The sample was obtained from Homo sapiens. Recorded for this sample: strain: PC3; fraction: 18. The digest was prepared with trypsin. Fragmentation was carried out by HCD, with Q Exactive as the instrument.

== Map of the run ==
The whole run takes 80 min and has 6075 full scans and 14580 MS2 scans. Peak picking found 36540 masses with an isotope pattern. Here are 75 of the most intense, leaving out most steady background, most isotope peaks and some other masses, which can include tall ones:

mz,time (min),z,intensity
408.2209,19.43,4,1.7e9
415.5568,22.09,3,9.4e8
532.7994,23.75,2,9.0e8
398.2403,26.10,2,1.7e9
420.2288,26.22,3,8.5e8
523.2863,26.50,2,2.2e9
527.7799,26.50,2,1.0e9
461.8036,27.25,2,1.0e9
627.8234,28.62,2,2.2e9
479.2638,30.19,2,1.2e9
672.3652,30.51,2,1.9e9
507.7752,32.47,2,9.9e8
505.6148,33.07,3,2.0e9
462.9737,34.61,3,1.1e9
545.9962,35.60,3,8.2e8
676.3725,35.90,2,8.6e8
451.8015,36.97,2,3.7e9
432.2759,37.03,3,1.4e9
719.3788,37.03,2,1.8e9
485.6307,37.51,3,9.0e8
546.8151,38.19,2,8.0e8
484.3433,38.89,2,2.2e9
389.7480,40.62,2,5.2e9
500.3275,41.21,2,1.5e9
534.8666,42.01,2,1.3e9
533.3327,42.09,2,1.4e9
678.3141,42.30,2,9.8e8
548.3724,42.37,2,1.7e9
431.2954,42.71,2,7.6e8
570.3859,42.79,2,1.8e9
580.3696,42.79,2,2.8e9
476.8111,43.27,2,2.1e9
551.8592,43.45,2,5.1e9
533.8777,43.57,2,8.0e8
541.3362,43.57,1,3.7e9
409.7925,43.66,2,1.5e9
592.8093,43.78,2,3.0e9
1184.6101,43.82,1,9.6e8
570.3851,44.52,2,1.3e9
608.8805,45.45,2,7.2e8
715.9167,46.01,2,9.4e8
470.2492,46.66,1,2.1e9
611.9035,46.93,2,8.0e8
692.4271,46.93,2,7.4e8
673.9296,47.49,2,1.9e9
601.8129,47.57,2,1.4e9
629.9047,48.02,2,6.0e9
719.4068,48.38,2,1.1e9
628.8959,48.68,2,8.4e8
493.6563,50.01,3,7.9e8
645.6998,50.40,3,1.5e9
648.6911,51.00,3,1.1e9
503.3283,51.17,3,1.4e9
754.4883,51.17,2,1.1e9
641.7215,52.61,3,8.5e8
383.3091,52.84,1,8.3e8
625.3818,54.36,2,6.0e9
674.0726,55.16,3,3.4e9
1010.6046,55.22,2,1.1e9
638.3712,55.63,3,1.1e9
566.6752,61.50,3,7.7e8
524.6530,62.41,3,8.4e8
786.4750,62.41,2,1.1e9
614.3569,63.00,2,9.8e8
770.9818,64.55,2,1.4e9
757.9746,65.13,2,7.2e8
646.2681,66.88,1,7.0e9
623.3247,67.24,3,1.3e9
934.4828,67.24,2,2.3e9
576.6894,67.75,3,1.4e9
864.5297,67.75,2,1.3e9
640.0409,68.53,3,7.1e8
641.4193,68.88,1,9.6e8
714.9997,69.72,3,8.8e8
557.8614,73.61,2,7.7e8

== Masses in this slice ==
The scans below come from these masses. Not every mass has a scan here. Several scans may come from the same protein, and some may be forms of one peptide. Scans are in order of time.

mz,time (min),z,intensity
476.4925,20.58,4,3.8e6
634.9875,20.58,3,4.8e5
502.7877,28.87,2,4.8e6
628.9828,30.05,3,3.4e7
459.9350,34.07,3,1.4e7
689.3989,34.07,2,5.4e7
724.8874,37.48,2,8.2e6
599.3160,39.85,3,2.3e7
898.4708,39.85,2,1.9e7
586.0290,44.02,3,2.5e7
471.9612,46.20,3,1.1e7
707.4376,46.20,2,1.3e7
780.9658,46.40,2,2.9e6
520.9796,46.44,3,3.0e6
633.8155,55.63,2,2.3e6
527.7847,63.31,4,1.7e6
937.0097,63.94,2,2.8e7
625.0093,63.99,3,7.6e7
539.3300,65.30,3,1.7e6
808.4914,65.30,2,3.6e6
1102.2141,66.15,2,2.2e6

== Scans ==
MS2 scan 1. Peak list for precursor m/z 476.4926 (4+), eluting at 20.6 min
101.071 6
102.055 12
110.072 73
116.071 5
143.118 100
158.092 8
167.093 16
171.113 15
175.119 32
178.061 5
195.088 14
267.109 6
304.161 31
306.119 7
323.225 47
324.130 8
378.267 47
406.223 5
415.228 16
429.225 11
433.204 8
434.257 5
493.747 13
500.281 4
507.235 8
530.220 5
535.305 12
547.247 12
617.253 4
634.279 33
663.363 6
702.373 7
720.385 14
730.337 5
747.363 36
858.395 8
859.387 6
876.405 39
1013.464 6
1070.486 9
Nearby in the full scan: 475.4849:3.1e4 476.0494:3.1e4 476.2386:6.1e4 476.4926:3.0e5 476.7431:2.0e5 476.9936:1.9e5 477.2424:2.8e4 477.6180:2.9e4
Fragment ions: 101.07 imm(Q); 102.06 imm(E); 110.07 imm(H); 158.09 y1-NH3; 167.09 int GH-CO; 175.12 y1; 195.09 int GH; 267.11 int HE; 304.16 y2; 306.12 int GHE-H2O; 324.13 int GHE; 433.20 y3; 507.24 y8++; 530.22 y4-NH3; 547.25 y4; 617.25 y5-NH3; 634.28 y5; 730.34 y6-NH3; 747.36 y6; 858.40 y7-H2O; 876.41 y7; 1013.46 y8; 1070.49 y9
Call: [TMTpro]-AVTEQGHELSNEER
Certainty: 99%
Alternatives: none

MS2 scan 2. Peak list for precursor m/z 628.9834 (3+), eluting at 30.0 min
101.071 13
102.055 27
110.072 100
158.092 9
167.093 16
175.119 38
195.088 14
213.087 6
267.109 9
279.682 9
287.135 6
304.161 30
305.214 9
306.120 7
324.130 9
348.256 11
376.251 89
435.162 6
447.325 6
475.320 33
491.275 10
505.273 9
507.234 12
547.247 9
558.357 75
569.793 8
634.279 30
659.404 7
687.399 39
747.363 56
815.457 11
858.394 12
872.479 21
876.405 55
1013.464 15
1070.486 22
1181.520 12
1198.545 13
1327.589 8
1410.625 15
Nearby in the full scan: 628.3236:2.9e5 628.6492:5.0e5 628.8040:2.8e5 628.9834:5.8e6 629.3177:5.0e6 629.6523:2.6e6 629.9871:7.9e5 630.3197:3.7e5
Against scan 1, this peptide measures about 18.01 Da lighter. Shared peaks include that scan's y2, y4, y5, y6, y7, y8, y8++ and y9.
Fragment ions: 101.07 imm(Q); 102.06 imm(E); 110.07 imm(H); 158.09 y1-NH3; 167.09 int GH-CO; 175.12 y1; 195.09 int GH; 213.09 int T[Dehydrated]E; 267.11 int HE; 287.14 y2-NH3; 304.16 y2; 305.21 tag ion; 306.12 int GHE-H2O; 324.13 int GHE; 348.26 a1; 376.25 b1; 447.33 a2; 475.32 b2; 505.27 b7++; 507.23 y8++; 547.25 y4; 558.36 b3; 569.79 b8++; 634.28 y5; 659.40 a4; 687.40 b4; 747.36 y6; 815.46 b5; 858.39 y7-H2O; 872.48 b6; 876.41 y7; 1013.46 y8; 1070.49 y9; 1181.52 y10-NH3; 1198.55 y10; 1327.59 y11; 1410.63 y12
Call: [TMTpro]-AVT[Dehydrated]EQGHELSNEER
Certainty: 90%
Alternatives: none

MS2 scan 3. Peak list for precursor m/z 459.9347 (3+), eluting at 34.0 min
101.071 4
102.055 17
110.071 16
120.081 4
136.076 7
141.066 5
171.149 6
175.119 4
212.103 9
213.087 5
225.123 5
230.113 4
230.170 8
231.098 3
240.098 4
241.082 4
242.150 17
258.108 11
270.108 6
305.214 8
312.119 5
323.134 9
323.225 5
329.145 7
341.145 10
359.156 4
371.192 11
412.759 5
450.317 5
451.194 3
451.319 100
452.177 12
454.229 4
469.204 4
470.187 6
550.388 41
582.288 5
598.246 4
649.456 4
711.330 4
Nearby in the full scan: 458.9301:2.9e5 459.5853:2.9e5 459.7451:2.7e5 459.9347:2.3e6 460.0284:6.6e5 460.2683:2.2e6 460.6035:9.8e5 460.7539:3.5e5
Fragment ions: 101.07 imm(Q); 102.06 imm(E); 212.10 int AGT-H2O; 213.09 int TE-H2O; 225.12 b2-NH3; 230.11 int AGT; 231.10 int TE; 240.10 int QE-H2O; 242.15 b2; 258.11 int QE; 305.21 tag ion; 329.15 int QEA; 359.16 int EAGT; 371.19 b3; 451.32 y1; 550.39 y2; 582.29 b6-H2O; 649.46 y3; 711.33 b7-H2O
Call: IQEAGTEVVK[TMTpro]
Certainty: 99%
Alternatives: none

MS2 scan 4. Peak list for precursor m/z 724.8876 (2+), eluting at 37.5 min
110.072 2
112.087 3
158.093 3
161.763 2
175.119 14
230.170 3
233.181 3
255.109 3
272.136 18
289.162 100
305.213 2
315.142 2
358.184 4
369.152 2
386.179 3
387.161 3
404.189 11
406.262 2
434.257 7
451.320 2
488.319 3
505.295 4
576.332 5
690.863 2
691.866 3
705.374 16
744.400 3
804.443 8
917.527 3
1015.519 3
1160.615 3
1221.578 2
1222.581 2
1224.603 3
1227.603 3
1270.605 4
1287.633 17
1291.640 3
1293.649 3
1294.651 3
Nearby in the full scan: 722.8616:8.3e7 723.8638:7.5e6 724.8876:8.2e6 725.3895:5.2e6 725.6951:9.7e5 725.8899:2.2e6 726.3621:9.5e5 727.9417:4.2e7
Fragment ions: 112.09 imm(R-NH3); 158.09 y1-NH3; 175.12 y1; 272.14 y2-NH3; 289.16 y2; 305.21 tag ion; 386.18 y3-H2O; 387.16 y3-NH3; 404.19 y3; 406.26 a1; 434.26 b1; 505.30 b2; 576.33 b3; 705.37 b4; 744.40 y6; 804.44 b5; 917.53 b6; 1015.52 y9; 1160.62 b8
Call: [TMTpro]-EAAEVLQN[Deamidated]NR
Certainty: 99%
Alternatives: none

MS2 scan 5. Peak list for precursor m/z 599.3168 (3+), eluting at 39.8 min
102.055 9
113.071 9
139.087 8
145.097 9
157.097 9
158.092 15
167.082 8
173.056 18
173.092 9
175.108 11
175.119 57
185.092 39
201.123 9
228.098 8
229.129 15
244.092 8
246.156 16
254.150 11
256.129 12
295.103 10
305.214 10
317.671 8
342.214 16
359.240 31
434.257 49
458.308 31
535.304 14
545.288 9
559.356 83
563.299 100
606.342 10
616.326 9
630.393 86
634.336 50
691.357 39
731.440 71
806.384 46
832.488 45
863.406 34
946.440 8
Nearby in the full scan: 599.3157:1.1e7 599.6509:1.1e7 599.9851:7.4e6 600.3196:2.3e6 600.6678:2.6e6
Fragment ions: 102.06 imm(E); 145.10 int TA-CO; 158.09 y1-NH3; 173.06 int GD; 173.09 int TA; 175.12 y1; 201.12 int TV; 229.13 y2-NH3; 244.09 int AGD; 246.16 y2; 305.21 tag ion; 342.21 y3-NH3; 359.24 y3; 434.26 b1; 458.31 y4; 535.30 a2; 545.29 b2-H2O; 559.36 y5; 563.30 b2; 606.34 a3; 616.33 b3-H2O; 630.39 y6; 634.34 b3; 691.36 b4; 731.44 y7; 806.38 b5; 832.49 y8; 863.41 b6; 946.44 b7-H2O
Call: [TMTpro]-EEAGDGTTTATVLAR
Certainty: 99%
Alternatives: none

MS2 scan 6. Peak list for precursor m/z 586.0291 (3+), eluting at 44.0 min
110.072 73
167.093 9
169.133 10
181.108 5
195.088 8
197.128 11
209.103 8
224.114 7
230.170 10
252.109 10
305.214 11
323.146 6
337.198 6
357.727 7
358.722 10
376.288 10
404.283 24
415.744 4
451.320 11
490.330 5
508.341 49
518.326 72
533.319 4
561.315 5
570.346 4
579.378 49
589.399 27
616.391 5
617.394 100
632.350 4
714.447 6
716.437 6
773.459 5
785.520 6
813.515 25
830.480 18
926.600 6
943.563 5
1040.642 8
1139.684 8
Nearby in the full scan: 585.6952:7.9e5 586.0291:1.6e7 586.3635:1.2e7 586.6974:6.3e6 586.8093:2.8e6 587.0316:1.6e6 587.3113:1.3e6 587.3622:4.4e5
Fragment ions: 110.07 imm(H); 167.09 int GH-CO; 169.13 int VP-CO; 181.11 int HA-CO; 195.09 int GH; 197.13 int VP; 209.10 int HA; 252.11 int GGH; 305.21 tag ion; 323.15 int GGHA; 358.72 y4++; 376.29 a1; 404.28 b1; 415.74 y6++; 451.32 y1; 490.33 a2; 508.34 y2; 518.33 b2; 561.32 int PVIGGH; 570.35 y9++; 579.38 y3; 589.40 a3; 617.39 b3; 714.45 b4; 716.44 y4; 773.46 y5; 785.52 a5; 813.52 b5; 830.48 y6; 926.60 b6; 943.56 y7; 1040.64 b8; 1139.68 y9
Call: [TMTpro]-VNVPVIGGHAGK[TMTpro]
Certainty: 99%
Alternatives: none

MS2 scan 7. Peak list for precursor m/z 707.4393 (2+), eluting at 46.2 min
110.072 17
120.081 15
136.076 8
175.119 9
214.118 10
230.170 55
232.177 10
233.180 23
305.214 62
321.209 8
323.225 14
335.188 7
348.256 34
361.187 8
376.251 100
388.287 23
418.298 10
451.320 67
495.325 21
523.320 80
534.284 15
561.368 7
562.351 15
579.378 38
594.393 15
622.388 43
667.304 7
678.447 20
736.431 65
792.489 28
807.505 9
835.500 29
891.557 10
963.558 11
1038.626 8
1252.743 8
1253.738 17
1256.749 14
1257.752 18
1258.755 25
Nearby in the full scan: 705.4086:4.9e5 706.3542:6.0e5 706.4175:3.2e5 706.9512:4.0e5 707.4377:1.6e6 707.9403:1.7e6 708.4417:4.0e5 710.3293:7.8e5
Fragment ions: 120.08 imm(F); 214.12 int VN; 305.21 tag ion; 348.26 a1; 361.19 int FVN; 376.25 b1; 451.32 y1; 495.33 a2; 523.32 b2; 561.37 y2-H2O; 562.35 y2-NH3; 579.38 y2; 594.39 a3; 622.39 b3; 678.45 y3; 736.43 b4; 792.49 y4; 807.51 a5; 835.50 b5; 891.56 y5; 963.56 b6; 1038.63 y6
Call: [TMTpro]-AFVNVQK[TMTpro]
Certainty: 99%
Alternatives: none

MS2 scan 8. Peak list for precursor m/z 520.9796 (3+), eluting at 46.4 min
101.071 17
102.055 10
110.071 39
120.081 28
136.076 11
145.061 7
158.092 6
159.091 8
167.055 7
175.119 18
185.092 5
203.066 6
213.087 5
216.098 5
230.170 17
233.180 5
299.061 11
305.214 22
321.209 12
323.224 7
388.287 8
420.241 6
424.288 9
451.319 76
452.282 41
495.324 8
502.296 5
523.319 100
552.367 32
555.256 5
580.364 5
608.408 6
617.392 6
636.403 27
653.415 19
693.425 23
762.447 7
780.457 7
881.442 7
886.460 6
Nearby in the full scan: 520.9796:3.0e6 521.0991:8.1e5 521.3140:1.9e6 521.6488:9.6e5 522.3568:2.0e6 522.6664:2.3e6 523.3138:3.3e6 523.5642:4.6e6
Fragment ions: 101.07 imm(Q); 120.08 imm(F); 145.06 int GS; 216.10 int SQ; 305.21 tag ion; 424.29 a1; 451.32 y1; 452.28 b1; 495.32 a2; 523.32 b2; 552.37 y2; 608.41 a3; 636.40 b3; 653.42 y3; 693.43 b4; 762.45 b5-H2O; 780.46 b5
Call: [TMTpro]-FAIGSQTTK[TMTpro]
Certainty: 99%
Alternatives: none

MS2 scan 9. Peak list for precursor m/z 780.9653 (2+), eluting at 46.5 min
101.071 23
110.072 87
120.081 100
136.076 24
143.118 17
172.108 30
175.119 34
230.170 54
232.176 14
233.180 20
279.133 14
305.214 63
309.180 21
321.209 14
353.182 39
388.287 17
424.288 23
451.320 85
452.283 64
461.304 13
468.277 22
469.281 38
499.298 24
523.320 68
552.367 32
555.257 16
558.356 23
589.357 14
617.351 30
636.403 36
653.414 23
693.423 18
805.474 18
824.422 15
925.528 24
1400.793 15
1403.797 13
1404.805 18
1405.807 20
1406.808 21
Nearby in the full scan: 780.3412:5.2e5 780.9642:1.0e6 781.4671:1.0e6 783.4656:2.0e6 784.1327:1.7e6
The same neutral mass as scan 8, at another charge and at about the same time. The peaks in common include scan 8's b1, b2, b3, b4, y1, y2 and y3.
Fragment ions: 101.07 imm(Q); 120.08 imm(F); 305.21 tag ion; 424.29 a1; 451.32 y1; 452.28 b1; 523.32 b2; 552.37 y2; 636.40 b3; 653.41 y3; 693.42 b4; 925.53 y6
Call: [TMTpro]-FAIGSQTTK[TMTpro]
Certainty: 99%
Alternatives: none

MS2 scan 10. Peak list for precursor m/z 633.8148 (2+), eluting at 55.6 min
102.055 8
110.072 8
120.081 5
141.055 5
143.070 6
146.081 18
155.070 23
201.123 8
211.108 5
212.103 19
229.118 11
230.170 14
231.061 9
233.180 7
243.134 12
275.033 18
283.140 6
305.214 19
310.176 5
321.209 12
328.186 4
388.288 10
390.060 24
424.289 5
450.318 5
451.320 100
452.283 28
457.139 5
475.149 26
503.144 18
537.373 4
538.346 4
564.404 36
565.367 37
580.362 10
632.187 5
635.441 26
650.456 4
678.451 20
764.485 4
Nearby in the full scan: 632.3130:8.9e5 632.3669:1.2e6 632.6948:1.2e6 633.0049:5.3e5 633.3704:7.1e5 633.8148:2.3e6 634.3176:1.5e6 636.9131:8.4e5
Fragment ions: no assignments
Call: not identified

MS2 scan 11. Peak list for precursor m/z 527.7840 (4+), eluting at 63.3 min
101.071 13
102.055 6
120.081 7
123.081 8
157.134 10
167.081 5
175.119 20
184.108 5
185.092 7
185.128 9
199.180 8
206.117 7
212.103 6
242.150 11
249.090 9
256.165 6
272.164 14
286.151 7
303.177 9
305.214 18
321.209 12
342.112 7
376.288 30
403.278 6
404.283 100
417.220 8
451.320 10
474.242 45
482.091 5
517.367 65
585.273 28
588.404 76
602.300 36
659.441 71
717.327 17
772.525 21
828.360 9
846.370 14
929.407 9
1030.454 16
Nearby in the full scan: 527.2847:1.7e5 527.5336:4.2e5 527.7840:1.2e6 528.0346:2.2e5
Fragment ions: 101.07 imm(Q); 102.06 imm(E); 157.13 int IA-CO; 175.12 y1; 185.13 int IA; 242.15 int LQ; 249.09 int TM[Oxidation]; 256.17 int IAA; 286.15 y2-NH3; 303.18 y2; 305.21 tag ion; 376.29 a1; 404.28 b1; 417.22 y3; 474.24 y4; 517.37 b2; 585.27 y5-NH3; 588.40 b3; 602.30 y5; 659.44 b4; 717.33 y6; 772.53 b5; 828.36 y7-H2O; 846.37 y7; 929.41 y8-CH4SO; 1030.45 y9-CH4SO
Call: [TMTpro]-VIAALLQTM[Oxidation]EDQGNQR as its M+1 isotope
Certainty: 99%
Alternatives: none

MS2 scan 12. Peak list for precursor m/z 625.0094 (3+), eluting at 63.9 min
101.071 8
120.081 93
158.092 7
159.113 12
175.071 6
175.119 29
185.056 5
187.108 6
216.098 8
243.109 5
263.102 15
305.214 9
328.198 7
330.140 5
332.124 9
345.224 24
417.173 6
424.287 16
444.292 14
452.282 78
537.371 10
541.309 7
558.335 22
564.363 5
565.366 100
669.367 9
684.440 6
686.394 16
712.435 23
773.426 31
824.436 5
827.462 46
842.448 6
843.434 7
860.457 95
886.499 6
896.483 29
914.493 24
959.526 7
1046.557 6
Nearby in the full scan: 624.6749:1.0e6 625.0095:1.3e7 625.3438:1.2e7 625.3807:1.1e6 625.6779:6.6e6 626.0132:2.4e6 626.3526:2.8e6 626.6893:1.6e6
Fragment ions: 101.07 imm(Q); 120.08 imm(F); 158.09 y1-NH3; 159.11 int SV-CO; 175.07 int SS; 175.12 y1; 187.11 int SV; 216.10 int SQ; 243.11 int QN; 263.10 int FD; 305.21 tag ion; 328.20 y3-NH3; 330.14 int SQN; 345.22 y3; 417.17 int SSQN; 424.29 a1; 444.29 y4; 452.28 b1; 537.37 a2; 541.31 y5-NH3; 558.34 y5; 565.37 b2; 669.37 y6-NH3; 684.44 a3; 686.39 y6; 712.44 b3; 773.43 y7; 827.46 b4; 842.45 y8-H2O; 843.43 y8-NH3; 860.46 y8; 886.50 a5; 896.48 b5-H2O; 914.49 b5; 959.53 y9; 1046.56 y10
Call: [TMTpro]-FLFDSVSSQNVGLR
Certainty: 99%
Alternatives: none

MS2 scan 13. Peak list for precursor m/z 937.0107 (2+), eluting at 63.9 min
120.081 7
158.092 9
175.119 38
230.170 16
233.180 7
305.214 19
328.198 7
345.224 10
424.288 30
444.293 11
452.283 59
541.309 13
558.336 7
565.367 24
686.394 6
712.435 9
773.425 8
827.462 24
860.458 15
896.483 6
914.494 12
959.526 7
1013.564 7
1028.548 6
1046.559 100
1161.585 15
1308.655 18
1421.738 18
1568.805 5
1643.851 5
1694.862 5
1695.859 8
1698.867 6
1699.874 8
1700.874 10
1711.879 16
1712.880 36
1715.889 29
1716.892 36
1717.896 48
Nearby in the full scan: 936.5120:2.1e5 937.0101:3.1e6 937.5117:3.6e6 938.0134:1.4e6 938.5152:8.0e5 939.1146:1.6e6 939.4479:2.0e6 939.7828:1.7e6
Same neutral mass as scan 12, at another charge and at about the same time. Recurring here: that scan's y3, y4, y5, y6, y7, y8, y9 and y10.
Fragment ions: 120.08 imm(F); 158.09 y1-NH3; 175.12 y1; 305.21 tag ion; 328.20 y3-NH3; 345.22 y3; 424.29 a1; 444.29 y4; 452.28 b1; 541.31 y5-NH3; 558.34 y5; 565.37 b2; 686.39 y6; 712.44 b3; 773.43 y7; 827.46 b4; 860.46 y8; 896.48 b5-H2O; 914.49 b5; 959.53 y9; 1013.56 b6; 1028.55 y10-H2O; 1046.56 y10; 1161.59 y11; 1308.66 y12; 1421.74 y13
Call: [TMTpro]-FLFDSVSSQNVGLR
Certainty: 99%
Alternatives: none

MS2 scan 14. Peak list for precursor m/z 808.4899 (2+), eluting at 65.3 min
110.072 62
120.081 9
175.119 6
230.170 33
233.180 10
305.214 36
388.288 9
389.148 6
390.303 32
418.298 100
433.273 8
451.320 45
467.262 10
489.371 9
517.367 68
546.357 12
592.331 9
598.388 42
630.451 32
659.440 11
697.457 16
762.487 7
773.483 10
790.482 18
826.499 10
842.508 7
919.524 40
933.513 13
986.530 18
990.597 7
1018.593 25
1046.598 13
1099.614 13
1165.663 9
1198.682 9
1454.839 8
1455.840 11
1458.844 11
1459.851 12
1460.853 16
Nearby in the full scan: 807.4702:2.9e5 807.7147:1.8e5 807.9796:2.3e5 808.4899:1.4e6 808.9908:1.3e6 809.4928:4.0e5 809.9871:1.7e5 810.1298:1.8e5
Fragment ions: 120.08 imm(F); 305.21 tag ion; 389.15 int C[Carbamidomethyl]EV; 390.30 a1; 418.30 b1; 451.32 y1; 489.37 a2; 517.37 b2; 598.39 y2; 630.45 b3; 697.46 y3; 762.49 a4; 790.48 b4; 826.50 y4; 919.52 b5; 986.53 y5; 990.60 a6; 1018.59 b6; 1099.61 y6; 1165.66 b7; 1198.68 y7
Call: [TMTpro]-LVLC[Carbamidomethyl]EVFK[TMTpro]
Certainty: 99%
Alternatives: none

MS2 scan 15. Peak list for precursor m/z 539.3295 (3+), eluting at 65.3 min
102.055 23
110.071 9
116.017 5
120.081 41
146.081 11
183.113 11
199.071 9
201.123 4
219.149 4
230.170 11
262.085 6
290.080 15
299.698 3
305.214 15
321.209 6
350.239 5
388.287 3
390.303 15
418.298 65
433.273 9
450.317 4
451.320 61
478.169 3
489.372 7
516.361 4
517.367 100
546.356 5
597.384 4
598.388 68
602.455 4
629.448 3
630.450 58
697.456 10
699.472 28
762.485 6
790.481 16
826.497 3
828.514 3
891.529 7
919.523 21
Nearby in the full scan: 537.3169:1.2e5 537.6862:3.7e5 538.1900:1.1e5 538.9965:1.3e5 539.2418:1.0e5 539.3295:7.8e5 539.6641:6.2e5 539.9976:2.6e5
Same neutral mass as scan 14, in a different charge state and at about the same time. The peaks in common include scan 14's b2, b3, b4, b5, y1, y2, y3 and y4.
Fragment ions: 102.06 imm(E); 120.08 imm(F); 262.09 int C[Carbamidomethyl]E-CO; 290.08 int C[Carbamidomethyl]E; 299.70 y2++; 305.21 tag ion; 390.30 a1; 418.30 b1; 451.32 y1; 489.37 a2; 517.37 b2; 598.39 y2; 602.46 a3; 630.45 b3; 697.46 y3; 762.49 a4; 790.48 b4; 826.50 y4; 891.53 a5; 919.52 b5
Call: [TMTpro]-LVLC[Carbamidomethyl]EVFK[TMTpro]
Certainty: 99%
Alternatives: none

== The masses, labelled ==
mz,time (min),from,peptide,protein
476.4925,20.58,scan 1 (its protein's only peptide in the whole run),[TMTpro]-AVTEQGHELSNEER,YWHAB (rests on one peptide)
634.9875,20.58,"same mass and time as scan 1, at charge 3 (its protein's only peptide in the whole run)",[TMTpro]-AVTEQGHELSNEER,YWHAB (rests on one peptide)
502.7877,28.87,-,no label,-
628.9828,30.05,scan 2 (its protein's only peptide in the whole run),[TMTpro]-AVT[Dehydrated]EQGHELSNEER,YWHAB (rests on one peptide)
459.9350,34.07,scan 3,IQEAGTEVVK[TMTpro],MDH2
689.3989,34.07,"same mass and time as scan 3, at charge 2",IQEAGTEVVK[TMTpro],MDH2
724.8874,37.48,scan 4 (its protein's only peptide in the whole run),[TMTpro]-EAAEVLQN[Deamidated]NR,UBE2M (rests on one peptide)
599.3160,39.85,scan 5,[TMTpro]-EEAGDGTTTATVLAR,HSPD1
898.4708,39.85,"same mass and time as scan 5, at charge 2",[TMTpro]-EEAGDGTTTATVLAR,HSPD1
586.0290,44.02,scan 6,[TMTpro]-VNVPVIGGHAGK[TMTpro],MDH2
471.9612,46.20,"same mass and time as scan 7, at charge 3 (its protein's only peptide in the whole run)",[TMTpro]-AFVNVQK[TMTpro],RBIS (rests on one peptide)
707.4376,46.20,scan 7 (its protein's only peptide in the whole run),[TMTpro]-AFVNVQK[TMTpro],RBIS (rests on one peptide)
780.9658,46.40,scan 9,[TMTpro]-FAIGSQTTK[TMTpro],PCNP
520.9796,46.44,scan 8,[TMTpro]-FAIGSQTTK[TMTpro],PCNP
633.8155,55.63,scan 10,no label,-
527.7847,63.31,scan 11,[TMTpro]-VIAALLQTM[Oxidation]EDQGNQR as its M+1 isotope,IPO5
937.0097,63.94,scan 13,[TMTpro]-FLFDSVSSQNVGLR,IPO5
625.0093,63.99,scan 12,[TMTpro]-FLFDSVSSQNVGLR,IPO5
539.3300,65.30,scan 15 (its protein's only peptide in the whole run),[TMTpro]-LVLC[Carbamidomethyl]EVFK[TMTpro],GLUL (rests on one peptide)
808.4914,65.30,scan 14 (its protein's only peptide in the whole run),[TMTpro]-LVLC[Carbamidomethyl]EVFK[TMTpro],GLUL (rests on one peptide)
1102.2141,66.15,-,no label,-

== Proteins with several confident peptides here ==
- Scans 3 and 6: 2 peptides of Malate dehydrogenase, mitochondrial (MDH2, P40926). These scans cover residues 192-203 and 230-239 of its 338 residues.
- Scans 11, 12 and 13: 2 peptides of Importin-5 (IPO5, O00410). These scans cover residues 135-148 and 442-457 of its 1097 residues.